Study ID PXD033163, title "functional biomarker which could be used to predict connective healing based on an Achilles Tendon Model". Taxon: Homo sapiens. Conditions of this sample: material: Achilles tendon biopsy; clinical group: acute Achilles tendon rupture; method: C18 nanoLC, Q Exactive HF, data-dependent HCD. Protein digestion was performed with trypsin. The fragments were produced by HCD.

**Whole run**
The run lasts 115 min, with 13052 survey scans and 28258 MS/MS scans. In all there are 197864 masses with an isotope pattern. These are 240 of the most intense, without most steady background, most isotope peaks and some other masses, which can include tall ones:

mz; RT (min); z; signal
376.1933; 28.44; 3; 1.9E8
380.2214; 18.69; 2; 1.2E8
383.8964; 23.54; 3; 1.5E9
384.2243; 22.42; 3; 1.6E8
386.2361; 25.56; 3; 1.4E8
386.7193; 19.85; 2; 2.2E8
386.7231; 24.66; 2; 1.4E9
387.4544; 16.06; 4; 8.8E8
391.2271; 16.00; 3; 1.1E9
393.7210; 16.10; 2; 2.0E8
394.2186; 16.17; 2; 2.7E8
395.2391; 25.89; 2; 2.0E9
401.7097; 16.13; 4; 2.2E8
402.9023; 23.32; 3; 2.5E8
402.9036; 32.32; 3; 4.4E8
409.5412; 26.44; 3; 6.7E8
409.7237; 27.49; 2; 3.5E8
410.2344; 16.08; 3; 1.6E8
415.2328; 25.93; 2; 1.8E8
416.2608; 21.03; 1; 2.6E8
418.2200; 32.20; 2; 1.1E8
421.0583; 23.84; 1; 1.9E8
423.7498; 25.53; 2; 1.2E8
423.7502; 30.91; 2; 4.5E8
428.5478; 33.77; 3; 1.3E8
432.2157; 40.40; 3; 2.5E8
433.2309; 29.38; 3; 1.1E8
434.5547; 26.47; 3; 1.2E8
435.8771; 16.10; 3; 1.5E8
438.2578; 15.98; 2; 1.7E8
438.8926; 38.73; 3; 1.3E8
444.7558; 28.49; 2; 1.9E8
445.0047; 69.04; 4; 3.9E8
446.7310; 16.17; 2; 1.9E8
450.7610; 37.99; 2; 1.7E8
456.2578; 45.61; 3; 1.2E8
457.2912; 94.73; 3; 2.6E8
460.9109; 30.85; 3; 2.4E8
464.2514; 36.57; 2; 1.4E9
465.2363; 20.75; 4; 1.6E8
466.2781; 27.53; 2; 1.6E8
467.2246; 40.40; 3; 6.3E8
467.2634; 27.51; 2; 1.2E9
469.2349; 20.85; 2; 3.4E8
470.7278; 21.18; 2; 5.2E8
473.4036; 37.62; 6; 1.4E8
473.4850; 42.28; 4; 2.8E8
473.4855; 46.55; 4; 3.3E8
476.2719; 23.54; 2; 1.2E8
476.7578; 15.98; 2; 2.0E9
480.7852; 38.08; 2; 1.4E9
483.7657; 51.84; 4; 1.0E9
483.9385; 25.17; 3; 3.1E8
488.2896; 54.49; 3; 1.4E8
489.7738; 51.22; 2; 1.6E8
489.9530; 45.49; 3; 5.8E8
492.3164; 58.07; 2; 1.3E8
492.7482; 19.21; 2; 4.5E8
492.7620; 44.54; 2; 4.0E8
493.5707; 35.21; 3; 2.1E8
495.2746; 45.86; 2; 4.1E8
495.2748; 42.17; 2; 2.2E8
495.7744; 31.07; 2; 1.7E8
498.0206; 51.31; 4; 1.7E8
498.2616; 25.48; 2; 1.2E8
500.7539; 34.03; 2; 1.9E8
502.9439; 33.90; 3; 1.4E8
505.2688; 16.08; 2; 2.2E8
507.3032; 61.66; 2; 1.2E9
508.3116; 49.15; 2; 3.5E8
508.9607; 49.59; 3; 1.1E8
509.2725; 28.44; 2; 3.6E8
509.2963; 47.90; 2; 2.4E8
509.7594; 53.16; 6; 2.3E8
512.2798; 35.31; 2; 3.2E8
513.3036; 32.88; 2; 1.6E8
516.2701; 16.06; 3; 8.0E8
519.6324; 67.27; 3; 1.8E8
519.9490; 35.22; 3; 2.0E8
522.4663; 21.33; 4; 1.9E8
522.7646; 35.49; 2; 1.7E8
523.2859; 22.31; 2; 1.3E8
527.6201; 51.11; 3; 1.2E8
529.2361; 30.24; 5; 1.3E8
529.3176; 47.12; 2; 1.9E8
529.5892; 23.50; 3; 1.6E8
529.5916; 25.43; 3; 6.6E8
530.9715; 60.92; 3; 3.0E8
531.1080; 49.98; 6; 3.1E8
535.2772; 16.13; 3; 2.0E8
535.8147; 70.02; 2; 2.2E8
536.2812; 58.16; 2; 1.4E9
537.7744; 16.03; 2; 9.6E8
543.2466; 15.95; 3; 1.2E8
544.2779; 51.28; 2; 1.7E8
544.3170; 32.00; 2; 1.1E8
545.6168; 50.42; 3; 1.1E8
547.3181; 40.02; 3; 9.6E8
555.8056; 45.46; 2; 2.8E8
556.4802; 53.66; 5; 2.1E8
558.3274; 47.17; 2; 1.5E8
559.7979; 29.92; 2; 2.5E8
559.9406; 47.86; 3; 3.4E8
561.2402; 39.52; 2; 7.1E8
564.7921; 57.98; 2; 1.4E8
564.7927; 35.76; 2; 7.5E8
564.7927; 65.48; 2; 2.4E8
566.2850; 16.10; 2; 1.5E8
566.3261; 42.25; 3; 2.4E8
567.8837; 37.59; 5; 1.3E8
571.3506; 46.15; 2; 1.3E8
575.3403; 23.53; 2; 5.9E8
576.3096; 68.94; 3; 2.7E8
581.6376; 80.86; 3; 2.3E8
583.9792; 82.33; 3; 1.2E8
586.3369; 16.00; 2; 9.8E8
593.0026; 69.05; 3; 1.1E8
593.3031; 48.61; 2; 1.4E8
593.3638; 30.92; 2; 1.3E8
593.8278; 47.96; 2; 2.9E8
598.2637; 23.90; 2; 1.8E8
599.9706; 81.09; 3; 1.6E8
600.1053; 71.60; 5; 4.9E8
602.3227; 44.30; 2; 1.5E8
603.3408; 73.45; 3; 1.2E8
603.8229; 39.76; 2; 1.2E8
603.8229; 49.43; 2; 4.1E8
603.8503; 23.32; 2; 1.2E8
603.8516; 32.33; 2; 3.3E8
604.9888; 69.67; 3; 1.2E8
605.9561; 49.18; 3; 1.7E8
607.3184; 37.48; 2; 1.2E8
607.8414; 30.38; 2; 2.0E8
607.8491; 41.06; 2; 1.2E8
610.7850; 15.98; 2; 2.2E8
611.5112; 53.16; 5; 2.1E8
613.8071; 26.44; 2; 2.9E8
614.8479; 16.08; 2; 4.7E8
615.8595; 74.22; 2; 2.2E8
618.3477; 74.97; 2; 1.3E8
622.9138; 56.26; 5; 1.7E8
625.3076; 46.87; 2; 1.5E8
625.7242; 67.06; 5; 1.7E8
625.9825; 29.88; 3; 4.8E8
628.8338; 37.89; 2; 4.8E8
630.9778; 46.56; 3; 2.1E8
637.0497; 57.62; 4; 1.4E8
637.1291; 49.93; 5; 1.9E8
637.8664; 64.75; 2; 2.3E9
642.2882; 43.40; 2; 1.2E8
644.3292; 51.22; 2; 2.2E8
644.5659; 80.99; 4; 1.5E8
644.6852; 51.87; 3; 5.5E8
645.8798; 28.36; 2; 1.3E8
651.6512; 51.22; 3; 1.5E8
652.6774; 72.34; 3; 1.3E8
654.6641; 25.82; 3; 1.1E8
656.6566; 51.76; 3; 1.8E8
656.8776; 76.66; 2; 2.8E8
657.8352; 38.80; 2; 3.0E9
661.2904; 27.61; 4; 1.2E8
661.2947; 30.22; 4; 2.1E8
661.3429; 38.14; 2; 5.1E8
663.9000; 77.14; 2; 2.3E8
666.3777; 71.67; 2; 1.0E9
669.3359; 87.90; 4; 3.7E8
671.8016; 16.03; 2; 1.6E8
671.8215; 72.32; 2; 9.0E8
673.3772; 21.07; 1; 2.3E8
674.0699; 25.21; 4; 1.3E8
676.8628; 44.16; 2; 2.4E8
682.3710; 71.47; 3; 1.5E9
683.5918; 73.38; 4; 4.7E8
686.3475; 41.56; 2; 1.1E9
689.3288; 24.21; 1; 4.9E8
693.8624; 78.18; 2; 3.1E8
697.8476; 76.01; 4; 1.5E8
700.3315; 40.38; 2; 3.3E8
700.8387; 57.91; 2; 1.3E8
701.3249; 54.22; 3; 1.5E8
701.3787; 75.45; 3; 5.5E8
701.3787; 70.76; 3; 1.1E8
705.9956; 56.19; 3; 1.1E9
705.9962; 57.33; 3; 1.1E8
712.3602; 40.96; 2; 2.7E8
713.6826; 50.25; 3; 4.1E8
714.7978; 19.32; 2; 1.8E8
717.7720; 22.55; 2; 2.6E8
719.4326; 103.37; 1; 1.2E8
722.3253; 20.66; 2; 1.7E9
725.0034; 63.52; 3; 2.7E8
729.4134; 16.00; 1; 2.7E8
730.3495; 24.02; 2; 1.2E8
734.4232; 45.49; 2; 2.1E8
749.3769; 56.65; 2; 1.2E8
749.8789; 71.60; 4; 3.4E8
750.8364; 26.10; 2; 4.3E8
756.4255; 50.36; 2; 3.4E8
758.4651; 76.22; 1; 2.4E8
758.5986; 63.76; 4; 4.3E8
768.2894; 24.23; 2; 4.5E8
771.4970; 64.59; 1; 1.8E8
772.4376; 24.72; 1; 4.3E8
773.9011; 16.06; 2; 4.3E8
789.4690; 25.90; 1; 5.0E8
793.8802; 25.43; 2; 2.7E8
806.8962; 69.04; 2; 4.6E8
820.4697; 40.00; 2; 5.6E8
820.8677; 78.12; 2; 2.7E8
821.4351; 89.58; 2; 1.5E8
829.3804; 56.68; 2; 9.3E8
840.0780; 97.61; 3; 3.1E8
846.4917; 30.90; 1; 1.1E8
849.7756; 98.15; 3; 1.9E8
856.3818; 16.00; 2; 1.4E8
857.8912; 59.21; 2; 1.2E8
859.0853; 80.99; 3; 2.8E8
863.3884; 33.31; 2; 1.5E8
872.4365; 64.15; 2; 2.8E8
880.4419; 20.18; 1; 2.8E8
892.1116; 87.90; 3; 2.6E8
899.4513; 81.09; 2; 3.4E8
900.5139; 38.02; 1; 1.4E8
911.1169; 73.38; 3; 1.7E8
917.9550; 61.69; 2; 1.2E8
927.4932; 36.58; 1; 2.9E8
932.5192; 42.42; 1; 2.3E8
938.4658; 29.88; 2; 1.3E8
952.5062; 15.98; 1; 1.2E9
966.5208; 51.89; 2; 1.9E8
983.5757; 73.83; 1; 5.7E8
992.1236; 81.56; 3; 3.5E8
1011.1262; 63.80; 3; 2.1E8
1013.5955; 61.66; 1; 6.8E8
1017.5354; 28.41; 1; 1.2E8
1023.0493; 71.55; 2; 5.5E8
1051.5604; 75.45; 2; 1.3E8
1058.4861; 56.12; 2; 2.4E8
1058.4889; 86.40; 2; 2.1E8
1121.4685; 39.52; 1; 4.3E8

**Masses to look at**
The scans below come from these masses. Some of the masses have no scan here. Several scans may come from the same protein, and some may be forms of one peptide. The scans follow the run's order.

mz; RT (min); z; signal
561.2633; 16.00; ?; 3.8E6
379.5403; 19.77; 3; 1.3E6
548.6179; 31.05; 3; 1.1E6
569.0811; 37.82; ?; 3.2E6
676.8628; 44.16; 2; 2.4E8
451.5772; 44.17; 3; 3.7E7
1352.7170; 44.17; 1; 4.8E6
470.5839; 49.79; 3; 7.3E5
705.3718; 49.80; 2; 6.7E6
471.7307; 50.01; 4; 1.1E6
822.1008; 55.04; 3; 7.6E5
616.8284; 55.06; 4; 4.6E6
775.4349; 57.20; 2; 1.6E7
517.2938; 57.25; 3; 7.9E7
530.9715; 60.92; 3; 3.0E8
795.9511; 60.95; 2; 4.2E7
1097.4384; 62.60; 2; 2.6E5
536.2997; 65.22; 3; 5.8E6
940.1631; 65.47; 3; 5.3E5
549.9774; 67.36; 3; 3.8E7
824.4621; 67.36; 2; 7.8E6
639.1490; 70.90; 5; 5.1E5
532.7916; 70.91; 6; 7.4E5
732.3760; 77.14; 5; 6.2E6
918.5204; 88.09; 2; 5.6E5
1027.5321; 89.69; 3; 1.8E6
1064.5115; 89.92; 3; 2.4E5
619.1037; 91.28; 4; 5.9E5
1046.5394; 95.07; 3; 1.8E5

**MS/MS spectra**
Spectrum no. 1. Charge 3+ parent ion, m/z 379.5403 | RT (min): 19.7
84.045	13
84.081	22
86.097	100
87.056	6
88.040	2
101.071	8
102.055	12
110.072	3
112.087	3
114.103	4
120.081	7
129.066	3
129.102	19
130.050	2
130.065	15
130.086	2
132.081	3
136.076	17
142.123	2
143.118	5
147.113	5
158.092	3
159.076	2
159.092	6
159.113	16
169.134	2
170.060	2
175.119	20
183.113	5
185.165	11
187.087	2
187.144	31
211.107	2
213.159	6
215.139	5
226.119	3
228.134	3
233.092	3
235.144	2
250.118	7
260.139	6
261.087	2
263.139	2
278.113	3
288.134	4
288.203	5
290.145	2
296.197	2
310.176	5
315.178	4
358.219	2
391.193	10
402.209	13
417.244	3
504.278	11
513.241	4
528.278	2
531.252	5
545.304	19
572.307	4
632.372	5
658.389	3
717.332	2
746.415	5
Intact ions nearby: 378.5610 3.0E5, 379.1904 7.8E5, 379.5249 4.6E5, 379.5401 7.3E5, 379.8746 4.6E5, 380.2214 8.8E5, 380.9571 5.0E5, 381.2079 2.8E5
Peaks accounted for:
mz,ion
84.081,imm K-NH3
86.097,imm L/I
87.056,imm N
88.040,imm D
112.087,imm R-NH3
136.076,imm Y
158.092,y1-NH3
175.119,y1
211.107,b2-NH3
228.134,b2
290.145,y2
391.193,b3
504.278,y4
632.372,y5
746.415,b6
Match: LNYNKLTDR, 0.99
Source protein: Prolargin (PRELP, P51888)

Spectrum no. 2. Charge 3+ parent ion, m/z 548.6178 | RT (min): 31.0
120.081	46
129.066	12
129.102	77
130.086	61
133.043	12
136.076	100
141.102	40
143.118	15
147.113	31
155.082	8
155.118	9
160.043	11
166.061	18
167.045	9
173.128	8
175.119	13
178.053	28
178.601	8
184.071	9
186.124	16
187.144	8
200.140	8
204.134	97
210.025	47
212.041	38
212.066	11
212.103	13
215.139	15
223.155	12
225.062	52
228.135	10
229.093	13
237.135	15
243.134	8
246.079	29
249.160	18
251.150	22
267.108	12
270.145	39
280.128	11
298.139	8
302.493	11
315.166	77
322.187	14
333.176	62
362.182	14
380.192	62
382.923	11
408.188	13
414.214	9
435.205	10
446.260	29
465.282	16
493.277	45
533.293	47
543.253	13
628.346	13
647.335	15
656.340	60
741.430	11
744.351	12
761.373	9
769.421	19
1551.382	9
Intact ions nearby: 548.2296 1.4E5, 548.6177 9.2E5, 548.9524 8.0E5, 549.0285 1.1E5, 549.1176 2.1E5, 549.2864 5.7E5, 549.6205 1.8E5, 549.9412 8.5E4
Peaks accounted for:
mz,ion
129.102,y1-H2O
130.086,y1-NH3
136.076,imm Y
147.113,y1
200.140,internal LN-CO
215.139,a2
223.155,internal HL-CO
228.135,internal LN
229.093,internal NN
243.134,b2
251.150,internal HL
267.108,internal EH
315.166,y2-H2O
333.176,y2
362.182,b3-H2O
380.192,b3
414.214,internal HLY
446.260,y3
465.282,a4
493.277,b4
533.293,y4
543.253,internal EHLY
628.346,a5
647.335,y5
656.340,b5
741.430,a6
744.351,y6-NH3
761.373,y6
769.421,b6
Match: LEHLYLNNNSIE(+57.02)K, 0.75
Source protein: Prolargin (PRELP, P51888), if the peptide is right

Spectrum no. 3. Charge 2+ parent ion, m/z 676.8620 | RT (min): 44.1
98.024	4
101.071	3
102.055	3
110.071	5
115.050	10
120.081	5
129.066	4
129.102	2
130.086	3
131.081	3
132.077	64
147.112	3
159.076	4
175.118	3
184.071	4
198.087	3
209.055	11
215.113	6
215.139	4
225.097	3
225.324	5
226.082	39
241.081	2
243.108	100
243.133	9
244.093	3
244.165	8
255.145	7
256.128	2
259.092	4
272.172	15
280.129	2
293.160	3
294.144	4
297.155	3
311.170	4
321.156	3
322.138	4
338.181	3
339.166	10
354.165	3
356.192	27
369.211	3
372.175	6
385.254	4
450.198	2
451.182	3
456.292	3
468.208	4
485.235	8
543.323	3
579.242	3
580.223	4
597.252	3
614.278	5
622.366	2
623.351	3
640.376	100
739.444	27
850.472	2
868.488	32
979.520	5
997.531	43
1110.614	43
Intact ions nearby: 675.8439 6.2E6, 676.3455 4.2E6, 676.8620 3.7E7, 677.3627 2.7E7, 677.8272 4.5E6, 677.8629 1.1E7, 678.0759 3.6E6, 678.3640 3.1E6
Peaks accounted for:
mz,ion
101.071,imm Q
102.055,imm E
131.081,internal SA-CO
159.076,internal SA
175.118,y1
215.113,a2
215.139,internal LE-CO
225.097,b2-H2O
226.082,b2-NH3
241.081,internal EE-H2O
243.108,b2
243.133,internal LE
255.145,y2-NH3
256.128,internal PSA
259.092,internal EE
272.172,y2
338.181,b3-H2O
339.166,b3-NH3
354.165,internal LEE-H2O
356.192,b3
369.211,internal PSAL
372.175,internal LEE
385.254,y3
456.292,y4
468.208,b4-NH3
485.235,b4
543.323,y5
597.252,b5-NH3
614.278,b5
622.366,y6-H2O
623.351,y6-NH3
640.376,y6
739.444,y7
850.472,y8-H2O
868.488,y8
979.520,y9-H2O
997.531,y9
1110.614,y10
Match: NQLEEVPSALPR, 0.99
Source protein: Prolargin (PRELP, P51888)

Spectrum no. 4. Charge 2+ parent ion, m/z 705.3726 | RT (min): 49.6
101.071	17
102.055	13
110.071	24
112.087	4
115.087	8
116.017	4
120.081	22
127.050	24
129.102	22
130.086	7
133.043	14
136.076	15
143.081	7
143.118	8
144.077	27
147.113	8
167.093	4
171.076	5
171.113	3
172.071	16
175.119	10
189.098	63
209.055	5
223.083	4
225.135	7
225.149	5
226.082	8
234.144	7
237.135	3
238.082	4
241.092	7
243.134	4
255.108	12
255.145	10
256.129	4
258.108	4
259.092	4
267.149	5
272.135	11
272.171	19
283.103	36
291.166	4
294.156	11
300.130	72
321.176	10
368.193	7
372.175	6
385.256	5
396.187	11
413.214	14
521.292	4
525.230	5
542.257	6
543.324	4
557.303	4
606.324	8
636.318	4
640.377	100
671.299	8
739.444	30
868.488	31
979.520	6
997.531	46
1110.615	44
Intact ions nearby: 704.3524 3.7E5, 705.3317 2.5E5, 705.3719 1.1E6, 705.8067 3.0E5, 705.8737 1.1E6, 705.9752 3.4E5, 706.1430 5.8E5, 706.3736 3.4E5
Compared with scan 3, the neutral mass is about 57.02 Da heavier. The peaks in common include scan 3's y2, y3, y5, y6, y7, y8, y9 and y10. Moved by the same mass: scan 3's b2 to 300.130, b3 to 413.214, b4 to 542.257, b5 to 671.299.
Peaks accounted for:
mz,ion
101.071,imm Q
102.055,imm E
112.087,imm R-NH3
144.077,a1
172.071,b1
175.119,y1
243.134,internal LE
255.145,y2-NH3
256.129,internal PSA
259.092,internal EE
272.135,a2
272.171,y2
283.103,b2-NH3
300.130,b2
372.175,internal LEE
385.256,y3
396.187,b3-NH3
413.214,b3
525.230,b4-NH3
542.257,b4
543.324,y5
640.377,y6
671.299,b5
739.444,y7
868.488,y8
979.520,y9-H2O
997.531,y9
1110.615,y10
Match: (+57.02)-NQLEEVPSALPR, 0.85
Source protein: Prolargin (PRELP, P51888)

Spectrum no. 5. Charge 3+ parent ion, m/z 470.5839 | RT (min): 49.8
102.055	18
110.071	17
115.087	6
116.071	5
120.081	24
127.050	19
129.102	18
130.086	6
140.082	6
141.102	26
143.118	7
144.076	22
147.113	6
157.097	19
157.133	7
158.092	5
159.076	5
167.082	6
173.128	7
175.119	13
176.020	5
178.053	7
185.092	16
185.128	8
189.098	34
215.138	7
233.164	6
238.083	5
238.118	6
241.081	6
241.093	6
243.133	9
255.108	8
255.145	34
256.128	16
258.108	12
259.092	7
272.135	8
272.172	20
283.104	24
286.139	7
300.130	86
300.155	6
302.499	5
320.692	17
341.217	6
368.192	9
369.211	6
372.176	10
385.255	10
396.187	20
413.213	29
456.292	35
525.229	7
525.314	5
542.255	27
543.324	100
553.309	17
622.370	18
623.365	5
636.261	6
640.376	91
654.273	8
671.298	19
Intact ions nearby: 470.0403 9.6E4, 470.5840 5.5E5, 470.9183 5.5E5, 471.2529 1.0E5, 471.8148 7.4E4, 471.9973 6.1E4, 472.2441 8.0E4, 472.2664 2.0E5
Same neutral mass as scan 4, in a different charge state and at about the same time. Shared peaks include that scan's b3, b4, b5, y1, y2, y3, y5 and y6.
Peaks accounted for:
mz,ion
102.055,imm E
144.076,a1
157.097,internal PS-CO
157.133,internal AL-CO
158.092,y1-NH3
159.076,internal SA
167.082,internal PS-H2O
175.119,y1
185.092,internal PS
185.128,internal AL
215.138,internal LE-CO
238.118,internal PSA-H2O
241.081,internal EE-H2O
243.133,internal LE
255.145,y2-NH3
256.128,internal PSA
259.092,internal EE
272.135,a2
272.172,y2
283.104,b2-NH3
300.130,b2
320.692,y6²⁺
369.211,internal PSAL
372.176,internal LEE
385.255,y3
396.187,b3-NH3
413.213,b3
456.292,y4
525.229,b4-NH3
525.314,y5-H2O
542.255,b4
543.324,y5
622.370,y6-H2O
640.376,y6
654.273,b5-NH3
671.298,b5
Match: (+57.02)-NQLEEVPSALPR, 0.70
Source protein: Prolargin (PRELP, P51888), if the peptide is right

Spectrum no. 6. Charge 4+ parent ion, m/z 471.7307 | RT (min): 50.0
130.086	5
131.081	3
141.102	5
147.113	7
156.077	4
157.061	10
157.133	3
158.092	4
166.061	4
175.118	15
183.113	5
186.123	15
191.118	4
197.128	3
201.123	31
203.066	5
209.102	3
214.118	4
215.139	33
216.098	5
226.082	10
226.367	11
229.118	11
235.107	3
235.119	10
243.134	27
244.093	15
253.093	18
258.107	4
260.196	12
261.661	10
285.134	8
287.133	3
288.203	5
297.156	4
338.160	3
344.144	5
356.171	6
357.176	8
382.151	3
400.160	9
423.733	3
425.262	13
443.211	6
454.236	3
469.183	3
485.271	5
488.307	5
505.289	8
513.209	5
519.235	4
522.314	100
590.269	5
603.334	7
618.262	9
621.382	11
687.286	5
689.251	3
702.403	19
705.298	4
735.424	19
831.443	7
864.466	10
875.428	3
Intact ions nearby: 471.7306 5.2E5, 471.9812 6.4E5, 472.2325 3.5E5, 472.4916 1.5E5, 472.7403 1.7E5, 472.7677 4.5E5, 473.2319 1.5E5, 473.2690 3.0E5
Peaks accounted for:
mz,ion
158.092,y1-NH3
175.118,y1
191.118,a2
261.661,y4²⁺
288.203,y2
338.160,b3-H2O
344.144,b6-H2O²⁺
356.171,b3
357.176,internal LEN
400.160,internal FHD
423.733,y7-H2O²⁺
425.262,y3
505.289,y4-NH3
522.314,y4
590.269,a5
618.262,b5
621.382,y5
687.286,b6-H2O
705.298,b6
735.424,y6
864.466,y7
Match: AFHDFSSDLENVPHLR, 0.99
Source protein: Prolargin (PRELP, P51888)

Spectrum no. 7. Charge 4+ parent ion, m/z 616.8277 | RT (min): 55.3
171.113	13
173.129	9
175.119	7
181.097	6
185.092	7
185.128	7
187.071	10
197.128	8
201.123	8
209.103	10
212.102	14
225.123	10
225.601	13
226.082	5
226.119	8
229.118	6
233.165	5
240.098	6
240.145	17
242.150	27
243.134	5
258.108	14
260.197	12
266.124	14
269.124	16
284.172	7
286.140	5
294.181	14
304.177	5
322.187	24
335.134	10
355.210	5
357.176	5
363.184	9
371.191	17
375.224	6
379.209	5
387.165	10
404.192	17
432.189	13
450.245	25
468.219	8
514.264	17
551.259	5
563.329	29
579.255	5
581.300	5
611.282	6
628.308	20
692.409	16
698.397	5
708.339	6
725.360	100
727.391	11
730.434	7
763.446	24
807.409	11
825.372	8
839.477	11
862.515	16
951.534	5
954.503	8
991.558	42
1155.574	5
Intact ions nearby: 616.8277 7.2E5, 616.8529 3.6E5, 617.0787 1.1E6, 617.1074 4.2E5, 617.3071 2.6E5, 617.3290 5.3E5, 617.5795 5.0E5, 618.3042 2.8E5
Peaks accounted for:
mz,ion
185.128,b2
269.124,internal PNG
294.181,y2
304.177,b3-H2O
322.187,b3
335.134,internal NGY
363.184,y6²⁺
379.209,internal IHQ
432.189,internal PNGY
450.245,b4
514.264,y4
563.329,b5
579.255,internal PNGYF
611.282,y5-NH3
628.308,y5
708.339,y6-NH3
725.360,y6
839.477,b7
954.503,b8
1155.574,b10
Match: AIHQLYLDSNKIETIPNGYFK, 0.99
Source protein: Prolargin (PRELP, P51888)

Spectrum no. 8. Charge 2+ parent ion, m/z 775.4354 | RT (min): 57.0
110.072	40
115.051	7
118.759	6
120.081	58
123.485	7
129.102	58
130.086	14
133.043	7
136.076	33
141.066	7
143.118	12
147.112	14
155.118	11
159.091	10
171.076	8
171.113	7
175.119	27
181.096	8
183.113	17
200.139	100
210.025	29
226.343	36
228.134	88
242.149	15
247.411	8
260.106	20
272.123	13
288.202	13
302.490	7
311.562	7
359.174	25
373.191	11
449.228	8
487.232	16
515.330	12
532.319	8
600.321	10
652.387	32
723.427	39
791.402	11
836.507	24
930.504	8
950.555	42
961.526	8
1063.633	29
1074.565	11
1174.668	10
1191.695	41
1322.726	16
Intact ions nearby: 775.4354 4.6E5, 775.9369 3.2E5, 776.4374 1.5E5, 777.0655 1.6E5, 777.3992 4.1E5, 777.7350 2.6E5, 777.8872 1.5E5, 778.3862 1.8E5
Peaks accounted for:
mz,ion
110.072,imm H
175.119,y1
200.139,a2
228.134,b2
242.149,internal QL
260.106,internal MQ
288.202,y2
359.174,b3
373.191,internal LMQ
487.232,b4
515.330,y4
532.319,y9²⁺
600.321,b5
652.387,y5
723.427,y6
836.507,y7
950.555,y8
1063.633,y9
1174.668,y10-NH3
1191.695,y10
1322.726,y11
Match: NLMQLNLAHNILR, 0.99
Source protein: Prolargin (PRELP, P51888)

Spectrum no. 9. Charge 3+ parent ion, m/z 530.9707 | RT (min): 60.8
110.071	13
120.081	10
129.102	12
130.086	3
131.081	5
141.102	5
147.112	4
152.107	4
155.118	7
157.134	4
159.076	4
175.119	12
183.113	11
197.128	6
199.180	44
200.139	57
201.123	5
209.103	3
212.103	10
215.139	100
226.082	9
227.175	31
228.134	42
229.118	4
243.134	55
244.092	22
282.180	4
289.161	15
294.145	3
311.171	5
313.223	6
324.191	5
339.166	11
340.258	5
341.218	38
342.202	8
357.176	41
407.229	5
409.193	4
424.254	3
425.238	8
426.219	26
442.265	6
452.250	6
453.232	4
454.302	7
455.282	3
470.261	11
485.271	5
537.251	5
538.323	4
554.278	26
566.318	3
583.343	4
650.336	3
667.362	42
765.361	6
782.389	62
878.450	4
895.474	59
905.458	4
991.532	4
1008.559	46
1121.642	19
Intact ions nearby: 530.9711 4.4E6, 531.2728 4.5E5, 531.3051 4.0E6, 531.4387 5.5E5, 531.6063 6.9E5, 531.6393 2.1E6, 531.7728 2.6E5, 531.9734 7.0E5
Peaks accounted for:
mz,ion
110.071,imm H
175.119,y1
199.180,internal LL-CO
200.139,internal NL-CO
201.123,internal LD-CO
215.139,a2
226.082,internal EN-H2O
227.175,internal LL
228.134,internal NL
229.118,internal LD
243.134,b2
244.092,internal EN
289.161,y2
339.166,b3-H2O
340.258,internal LLL
341.218,internal NLL
342.202,internal LLD
357.176,b3
409.193,y3-NH3
426.219,y3
442.265,a4
452.250,b4-H2O
453.232,b4-NH3
454.302,internal NLLL
455.282,internal LLLD
470.261,b4
537.251,y4-NH3
554.278,y4
566.318,b5-NH3
583.343,b5
650.336,y5-NH3
667.362,y5
765.361,y6-NH3
782.389,y6
878.450,y7-NH3
895.474,y7
991.532,y8-NH3
1008.559,y8
1121.642,y9
Match: LENLLLLDLQHNR, 0.99
Source protein: Prolargin (PRELP, P51888)

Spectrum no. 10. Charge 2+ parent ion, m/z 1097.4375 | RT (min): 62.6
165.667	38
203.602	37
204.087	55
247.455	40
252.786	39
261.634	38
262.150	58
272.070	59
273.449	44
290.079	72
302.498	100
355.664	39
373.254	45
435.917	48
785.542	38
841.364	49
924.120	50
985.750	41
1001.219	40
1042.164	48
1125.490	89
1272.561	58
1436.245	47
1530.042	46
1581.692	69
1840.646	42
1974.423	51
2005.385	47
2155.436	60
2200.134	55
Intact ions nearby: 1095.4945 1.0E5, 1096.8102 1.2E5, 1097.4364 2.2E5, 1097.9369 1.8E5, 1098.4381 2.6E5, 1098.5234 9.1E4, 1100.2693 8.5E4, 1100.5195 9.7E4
Peaks accounted for:
mz,ion
262.150,y2
272.070,b2-H2O
290.079,b2
1125.490,y9
1272.561,y10
1581.692,y13
Match: EC(+57.02)YC(+57.02)PPDFPSALYC(+57.02)D(+57.02)SR, 0.35
Source protein: Prolargin (PRELP, P51888), if the peptide is right

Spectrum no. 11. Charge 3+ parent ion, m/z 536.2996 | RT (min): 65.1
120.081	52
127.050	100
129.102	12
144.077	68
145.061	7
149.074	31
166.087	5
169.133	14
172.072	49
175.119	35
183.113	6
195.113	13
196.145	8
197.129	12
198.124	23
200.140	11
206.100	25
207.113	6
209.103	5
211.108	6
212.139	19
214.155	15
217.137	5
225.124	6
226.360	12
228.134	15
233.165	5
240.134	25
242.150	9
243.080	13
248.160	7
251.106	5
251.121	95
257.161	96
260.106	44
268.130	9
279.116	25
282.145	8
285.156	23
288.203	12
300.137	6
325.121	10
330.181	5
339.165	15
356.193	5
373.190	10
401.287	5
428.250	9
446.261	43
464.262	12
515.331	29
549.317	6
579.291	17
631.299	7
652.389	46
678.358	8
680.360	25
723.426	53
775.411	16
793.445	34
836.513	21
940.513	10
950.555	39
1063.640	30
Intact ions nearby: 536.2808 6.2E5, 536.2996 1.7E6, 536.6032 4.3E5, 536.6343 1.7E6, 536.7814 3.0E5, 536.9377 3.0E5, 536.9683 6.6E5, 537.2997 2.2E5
Against scan 8, this peptide measures about 57.02 Da heavier. Shared peaks include that scan's y1, y2, y4, y5, y6, y7, y8 and y9. Moved by the same mass: scan 8's b2 to 285.156.
Peaks accounted for:
mz,ion
144.077,a1
172.072,b1
175.119,y1
257.161,a2
268.130,b2-NH3
285.156,b2
288.203,y2
356.193,internal QLN
373.190,internal LMQ
401.287,y3
515.331,y4
652.389,y5
723.426,y6
836.513,y7
950.555,y8
1063.640,y9
Match: (+57.02)-NLMQLNLAHNILR, 0.85
Source protein: Prolargin (PRELP, P51888)

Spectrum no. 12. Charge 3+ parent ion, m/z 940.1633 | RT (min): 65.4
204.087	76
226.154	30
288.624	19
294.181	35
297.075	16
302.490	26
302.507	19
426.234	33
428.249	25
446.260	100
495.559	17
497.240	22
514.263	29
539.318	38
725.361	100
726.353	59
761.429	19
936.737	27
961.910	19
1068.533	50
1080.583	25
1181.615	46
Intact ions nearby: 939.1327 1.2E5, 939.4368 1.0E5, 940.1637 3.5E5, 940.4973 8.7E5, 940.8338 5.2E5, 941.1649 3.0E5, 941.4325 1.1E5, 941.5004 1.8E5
Peaks accounted for:
mz,ion
226.154,a2
294.181,y2
426.234,b4
497.240,y4-NH3
514.263,y4
539.318,b5
725.361,y6
1068.533,y9
1080.583,b9
1181.615,y10
Match: (+57.02)-VPTAIHQLYLDSNKIETIPNGYFK, 0.35
Source protein: Prolargin (PRELP, P51888), if the peptide is right

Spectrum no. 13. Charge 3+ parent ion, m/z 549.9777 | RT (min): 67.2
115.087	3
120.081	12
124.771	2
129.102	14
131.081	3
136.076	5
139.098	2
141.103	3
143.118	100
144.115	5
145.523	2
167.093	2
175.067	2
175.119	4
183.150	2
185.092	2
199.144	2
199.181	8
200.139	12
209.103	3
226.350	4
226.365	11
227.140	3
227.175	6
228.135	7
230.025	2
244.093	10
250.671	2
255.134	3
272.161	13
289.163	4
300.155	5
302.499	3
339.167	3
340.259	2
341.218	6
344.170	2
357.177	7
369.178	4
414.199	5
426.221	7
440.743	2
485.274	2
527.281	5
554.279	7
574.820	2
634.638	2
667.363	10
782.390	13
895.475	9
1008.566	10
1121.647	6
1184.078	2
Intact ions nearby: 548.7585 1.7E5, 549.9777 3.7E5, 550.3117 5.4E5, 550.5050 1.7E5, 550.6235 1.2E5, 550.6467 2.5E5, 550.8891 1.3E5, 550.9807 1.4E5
Relative to scan 9, the neutral mass is about 57.02 Da heavier. Shared peaks include scan 9's y2, y3, y4, y5, y6, y7, y8 and y9. Moved by the same mass: that scan's b2 to 300.155, b3 to 414.199, b4 to 527.281.
Peaks accounted for:
mz,ion
143.118,a1
175.119,y1
199.181,internal LL-CO
200.139,internal NL-CO
227.175,internal LL
228.135,internal NL
244.093,internal EN
272.161,a2
289.163,y2
300.155,b2
339.167,internal ENL-H2O
340.259,internal LLL
341.218,internal NLL
357.177,internal ENL
414.199,b3
426.221,y3
527.281,b4
554.279,y4
667.363,y5
782.390,y6
895.475,y7
1008.566,y8
1121.647,y9
Match: (+57.02)-LENLLLLDLQHNR, 0.70
Source protein: Prolargin (PRELP, P51888), if the peptide is right

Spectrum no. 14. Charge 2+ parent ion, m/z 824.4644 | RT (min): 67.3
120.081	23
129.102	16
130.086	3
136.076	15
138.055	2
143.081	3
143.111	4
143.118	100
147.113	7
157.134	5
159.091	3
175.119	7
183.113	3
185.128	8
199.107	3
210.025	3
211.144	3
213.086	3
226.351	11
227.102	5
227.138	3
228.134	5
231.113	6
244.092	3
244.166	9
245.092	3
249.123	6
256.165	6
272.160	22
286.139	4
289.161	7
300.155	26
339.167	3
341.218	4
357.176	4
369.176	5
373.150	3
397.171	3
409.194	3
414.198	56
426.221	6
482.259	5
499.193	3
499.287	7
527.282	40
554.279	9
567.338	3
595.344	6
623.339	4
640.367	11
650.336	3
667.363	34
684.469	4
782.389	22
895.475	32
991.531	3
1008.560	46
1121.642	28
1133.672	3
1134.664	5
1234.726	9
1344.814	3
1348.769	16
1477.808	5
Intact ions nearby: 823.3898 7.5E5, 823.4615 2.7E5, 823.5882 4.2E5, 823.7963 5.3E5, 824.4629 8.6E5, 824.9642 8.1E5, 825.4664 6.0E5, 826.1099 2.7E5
Compared with scan 9, the neutral mass is about 57.02 Da heavier. Recurring here: that scan's y2, y3, y4, y5, y6, y7, y8 and y9. Shifted by that mass: that scan's b2 to 300.155, b3 to 414.198, b4 to 527.282, b5 to 640.367.
Peaks accounted for:
mz,ion
143.118,a1
175.119,y1
228.134,internal NL
244.092,internal EN
272.160,a2
289.161,y2
300.155,b2
339.167,internal ENL-H2O
341.218,internal NLL
357.176,internal ENL
397.171,b3-NH3
409.194,y3-NH3
414.198,b3
426.221,y3
499.287,a4
527.282,b4
554.279,y4
623.339,b5-NH3
640.367,b5
650.336,y5-NH3
667.363,y5
782.389,y6
895.475,y7
991.531,y8-NH3
1008.560,y8
1121.642,y9
1234.726,y10
1348.769,y11
1477.808,y12
Match: (+57.02)-LENLLLLDLQHNR, 0.90
Source protein: Prolargin (PRELP, P51888)

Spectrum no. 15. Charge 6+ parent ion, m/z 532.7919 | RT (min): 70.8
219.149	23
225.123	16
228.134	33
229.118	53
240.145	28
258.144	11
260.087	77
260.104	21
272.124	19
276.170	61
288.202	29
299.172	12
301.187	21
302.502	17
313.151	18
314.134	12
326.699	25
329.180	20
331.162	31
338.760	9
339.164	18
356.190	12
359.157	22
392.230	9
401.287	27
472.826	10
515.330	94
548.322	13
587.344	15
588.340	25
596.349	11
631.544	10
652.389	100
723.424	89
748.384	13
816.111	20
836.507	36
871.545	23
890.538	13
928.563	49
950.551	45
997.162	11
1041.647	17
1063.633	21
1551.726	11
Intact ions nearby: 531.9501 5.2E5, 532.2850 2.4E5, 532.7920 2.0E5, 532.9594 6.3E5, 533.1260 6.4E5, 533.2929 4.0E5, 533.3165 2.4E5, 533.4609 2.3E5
Relative to scan 11, the neutral mass is about 1584.83 Da heavier. The peaks in common include that scan's y2, y3, y4, y5, y6, y7, y8 and y9.
Peaks accounted for:
mz,ion
260.087,internal SDG
272.124,internal DGV
288.202,y2
299.172,internal NLA
314.134,internal PDT
326.699,y5²⁺
356.190,internal QLN
359.157,internal SDGV
401.287,y3
515.330,y4
596.349,y10²⁺
652.389,y5
723.424,y6
836.507,y7
950.551,y8
1063.633,y9
Match: LSDGVFKPDTFHGLKNLMQLNLAHNILR, 0.90
Source protein: Prolargin (PRELP, P51888)
Probably mixed in: DIASGLIGPLIIC(+57.02)KK (3+), giving b2 229.118, y4 548.322, y7 871.545, y8 928.563, y9 1041.647

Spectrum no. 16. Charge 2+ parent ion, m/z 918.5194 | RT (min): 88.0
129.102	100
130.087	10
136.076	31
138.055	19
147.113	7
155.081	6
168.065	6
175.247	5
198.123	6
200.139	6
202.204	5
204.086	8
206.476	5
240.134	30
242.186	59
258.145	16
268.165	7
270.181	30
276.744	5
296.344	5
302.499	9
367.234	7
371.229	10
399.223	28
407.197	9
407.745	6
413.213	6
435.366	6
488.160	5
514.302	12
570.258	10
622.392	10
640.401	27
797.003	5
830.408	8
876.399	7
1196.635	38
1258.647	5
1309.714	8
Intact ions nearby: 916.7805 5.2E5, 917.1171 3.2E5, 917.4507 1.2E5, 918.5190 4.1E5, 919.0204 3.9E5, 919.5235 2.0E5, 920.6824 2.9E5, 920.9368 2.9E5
Peaks accounted for:
mz,ion
129.102,a1
130.087,y1-NH3
136.076,imm Y
147.113,y1
155.081,internal PG
242.186,a2
258.145,y2-H2O
268.165,internal LPG
270.181,b2
367.234,internal PGLV
371.229,a3
399.223,b3
407.197,y3
514.302,internal PGLVF
570.258,y4
622.392,b5-H2O
640.401,b5
830.408,y6
1196.635,y10
1309.714,y11
Match: (+57.02)-VLEKLPGLVFLYMEK, 0.70
Source protein: Prolargin (PRELP, P51888), if the peptide is right

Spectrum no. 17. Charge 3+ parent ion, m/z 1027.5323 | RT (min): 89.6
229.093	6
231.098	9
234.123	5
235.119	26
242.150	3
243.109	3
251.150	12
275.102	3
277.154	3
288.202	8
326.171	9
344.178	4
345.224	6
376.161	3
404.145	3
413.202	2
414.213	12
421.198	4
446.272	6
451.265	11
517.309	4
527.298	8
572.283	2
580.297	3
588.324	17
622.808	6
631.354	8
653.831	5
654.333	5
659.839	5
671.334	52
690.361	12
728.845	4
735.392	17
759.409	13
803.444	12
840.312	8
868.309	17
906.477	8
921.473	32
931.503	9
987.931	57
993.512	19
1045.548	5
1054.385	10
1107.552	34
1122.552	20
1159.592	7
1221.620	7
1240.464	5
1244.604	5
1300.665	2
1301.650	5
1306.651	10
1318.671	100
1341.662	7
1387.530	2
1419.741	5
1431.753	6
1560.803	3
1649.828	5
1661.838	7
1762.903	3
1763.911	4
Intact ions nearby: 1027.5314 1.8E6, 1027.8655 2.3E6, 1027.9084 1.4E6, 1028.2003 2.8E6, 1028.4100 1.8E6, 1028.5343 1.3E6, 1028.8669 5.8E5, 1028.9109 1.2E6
Peaks accounted for:
mz,ion
229.093,internal NN
231.098,internal TE
242.150,internal LQ
243.109,internal QN
251.150,b2
277.154,internal YL
288.202,y2
326.171,internal PVE
345.224,y3
376.161,internal NNF
413.202,internal PVES
414.213,b3
446.272,y4
517.309,y5
527.298,b4
580.297,b9²⁺
631.354,y6
653.831,b10²⁺
654.333,b10²⁺ isotope
659.839,y12²⁺
690.361,b5
759.409,y7
803.444,b6
906.477,y8
921.473,b15-H2O²⁺
931.503,b7
993.512,y9
1045.548,b8
1122.552,y10
1159.592,b9
1221.620,y11
1300.665,y12-H2O
1301.650,y12-NH3
1306.651,b10
1318.671,y12
1419.741,b11
1431.753,y13
1560.803,y14
1649.828,b13
1661.838,y15
1762.903,b14
1763.911,b14 isotope
Match: IHYLYLQNNFITELPVESFQNATGLR, 0.99
Source protein: Prolargin (PRELP, P51888)

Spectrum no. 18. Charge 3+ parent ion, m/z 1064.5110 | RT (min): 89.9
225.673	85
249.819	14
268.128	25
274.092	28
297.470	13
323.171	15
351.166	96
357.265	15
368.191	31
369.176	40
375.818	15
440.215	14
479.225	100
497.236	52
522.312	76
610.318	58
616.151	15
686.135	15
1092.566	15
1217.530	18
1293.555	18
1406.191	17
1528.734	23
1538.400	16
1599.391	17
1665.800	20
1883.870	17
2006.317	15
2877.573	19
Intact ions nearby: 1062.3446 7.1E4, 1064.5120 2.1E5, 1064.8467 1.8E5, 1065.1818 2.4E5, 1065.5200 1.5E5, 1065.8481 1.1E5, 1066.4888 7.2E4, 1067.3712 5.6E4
Peaks accounted for:
mz,ion
268.128,b3
351.166,b4-H2O
369.176,b4
440.215,internal PNDL
479.225,b5-H2O
497.236,b5
522.312,y4
610.318,b6
1092.566,y9
1528.734,y13
1665.800,y14
Match: IN(-17.03)GTQIC(+57.02)PNDLVAFHDFSSDLENVPHLR, 0.35
Source protein: Prolargin (PRELP, P51888), if the peptide is right

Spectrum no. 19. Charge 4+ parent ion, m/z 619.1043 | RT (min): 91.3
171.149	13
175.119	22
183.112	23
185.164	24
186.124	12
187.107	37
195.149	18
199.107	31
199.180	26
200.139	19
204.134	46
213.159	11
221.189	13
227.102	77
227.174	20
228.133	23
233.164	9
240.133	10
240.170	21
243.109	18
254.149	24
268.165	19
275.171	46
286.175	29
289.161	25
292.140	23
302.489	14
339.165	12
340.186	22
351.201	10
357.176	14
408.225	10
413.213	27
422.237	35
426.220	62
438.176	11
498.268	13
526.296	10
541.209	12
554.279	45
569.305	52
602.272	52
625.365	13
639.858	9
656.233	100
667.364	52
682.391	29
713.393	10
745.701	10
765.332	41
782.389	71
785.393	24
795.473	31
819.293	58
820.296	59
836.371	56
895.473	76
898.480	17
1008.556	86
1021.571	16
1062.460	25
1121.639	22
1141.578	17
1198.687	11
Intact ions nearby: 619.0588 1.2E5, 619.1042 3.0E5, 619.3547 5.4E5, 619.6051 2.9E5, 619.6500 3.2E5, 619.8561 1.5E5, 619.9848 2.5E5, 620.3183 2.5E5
Compared with scan 14, this peptide measures about 825.47 Da heavier. The peaks in common include that scan's y2, y3, y4, y5, y6, y7, y8 and y9.
Peaks accounted for:
mz,ion
175.119,y1
240.170,a2
254.149,internal PGV
268.165,b2
289.161,y2
339.165,internal LEN-H2O
351.201,internal PPGV
357.176,internal LEN
422.237,b4
426.220,y3
498.268,internal PPGVF
554.279,y4
667.364,y5
782.389,y6
895.473,y7
1008.556,y8
1121.639,y9
Match: (+57.02)-IPPGVFSKLENLLLLDLQHNR, 0.70
Source protein: Prolargin (PRELP, P51888), if the peptide is right

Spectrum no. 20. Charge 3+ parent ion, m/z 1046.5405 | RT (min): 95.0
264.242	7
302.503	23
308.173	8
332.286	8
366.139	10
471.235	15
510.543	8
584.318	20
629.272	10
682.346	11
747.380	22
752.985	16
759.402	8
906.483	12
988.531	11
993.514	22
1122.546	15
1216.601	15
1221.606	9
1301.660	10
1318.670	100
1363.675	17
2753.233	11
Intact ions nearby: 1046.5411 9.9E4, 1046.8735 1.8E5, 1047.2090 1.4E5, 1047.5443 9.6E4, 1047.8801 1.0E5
Against scan 17, this peptide measures about 57.02 Da heavier. Recurring here: scan 17's y7, y8, y9, y10, y11 and y12. Shifted by that mass: that scan's b2 to 308.173, b3 to 471.235, b4 to 584.318, b5 to 747.380, b7 to 988.531.
Peaks accounted for:
mz,ion
308.173,b2
471.235,b3
584.318,b4
682.346,b10²⁺
747.380,b5
759.402,y7
906.483,y8
988.531,b7
993.514,y9
1122.546,y10
1216.601,b9
1221.606,y11
1301.660,y12-NH3
1318.670,y12
1363.675,b10
Match: (+57.02)-IHYLYLQNNFITELPVESFQNATGLR, 0.65; else IH(+57.02)YLYLQNNFITELPVESFQNATGLR, 0.05
The fragments leave the site open.
Source protein: Prolargin (PRELP, P51888), if the peptide is right

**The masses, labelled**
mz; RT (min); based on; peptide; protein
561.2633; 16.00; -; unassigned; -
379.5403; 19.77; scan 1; LNYNKLTDR; PRELP
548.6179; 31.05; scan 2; LEHLYLNNNSIE(+57.02)K (uncertain); PRELP, if the peptide is right
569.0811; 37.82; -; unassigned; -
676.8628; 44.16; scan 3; NQLEEVPSALPR; PRELP
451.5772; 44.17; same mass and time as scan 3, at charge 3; NQLEEVPSALPR; PRELP
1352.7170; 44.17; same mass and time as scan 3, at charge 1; NQLEEVPSALPR; PRELP
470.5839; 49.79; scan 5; (+57.02)-NQLEEVPSALPR (uncertain); PRELP, if the peptide is right
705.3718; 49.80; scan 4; (+57.02)-NQLEEVPSALPR; PRELP
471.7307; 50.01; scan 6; AFHDFSSDLENVPHLR; PRELP
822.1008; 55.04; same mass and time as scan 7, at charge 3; AIHQLYLDSNKIETIPNGYFK; PRELP
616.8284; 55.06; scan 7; AIHQLYLDSNKIETIPNGYFK; PRELP
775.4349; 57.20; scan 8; NLMQLNLAHNILR; PRELP
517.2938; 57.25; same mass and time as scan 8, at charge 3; NLMQLNLAHNILR; PRELP
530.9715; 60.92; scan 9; LENLLLLDLQHNR; PRELP
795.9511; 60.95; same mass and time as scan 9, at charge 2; LENLLLLDLQHNR; PRELP
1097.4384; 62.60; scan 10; EC(+57.02)YC(+57.02)PPDFPSALYC(+57.02)D(+57.02)SR (only a guess); PRELP, if the peptide is right
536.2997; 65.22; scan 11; (+57.02)-NLMQLNLAHNILR; PRELP
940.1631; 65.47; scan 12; (+57.02)-VPTAIHQLYLDSNKIETIPNGYFK (only a guess); PRELP, if the peptide is right
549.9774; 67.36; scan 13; (+57.02)-LENLLLLDLQHNR (uncertain); PRELP, if the peptide is right
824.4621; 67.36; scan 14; (+57.02)-LENLLLLDLQHNR; PRELP
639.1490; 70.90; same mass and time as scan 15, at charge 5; LSDGVFKPDTFHGLKNLMQLNLAHNILR; PRELP
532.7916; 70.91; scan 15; LSDGVFKPDTFHGLKNLMQLNLAHNILR; PRELP
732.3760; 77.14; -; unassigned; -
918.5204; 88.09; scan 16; (+57.02)-VLEKLPGLVFLYMEK (uncertain); PRELP, if the peptide is right
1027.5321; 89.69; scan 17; IHYLYLQNNFITELPVESFQNATGLR; PRELP
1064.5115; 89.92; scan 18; IN(-17.03)GTQIC(+57.02)PNDLVAFHDFSSDLENVPHLR (only a guess); PRELP, if the peptide is right
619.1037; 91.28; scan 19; (+57.02)-IPPGVFSKLENLLLLDLQHNR (uncertain); PRELP, if the peptide is right
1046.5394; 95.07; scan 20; (+57.02)-IHYLYLQNNFITELPVESFQNATGLR (uncertain); PRELP, if the peptide is right

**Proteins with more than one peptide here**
- Scans 1, 3, 4, 6, 7, 8, 9, 11, 14, 15 and 17: 8 peptides of Prolargin (PRELP, P51888). These scans cover residues 104-129, 160-171, 194-234, 243-263, 273-281 and 338-353 of its 382 residues. Scans 2, 5, 10, 12, 13, 16, 18, 19 and 20 may belong here too.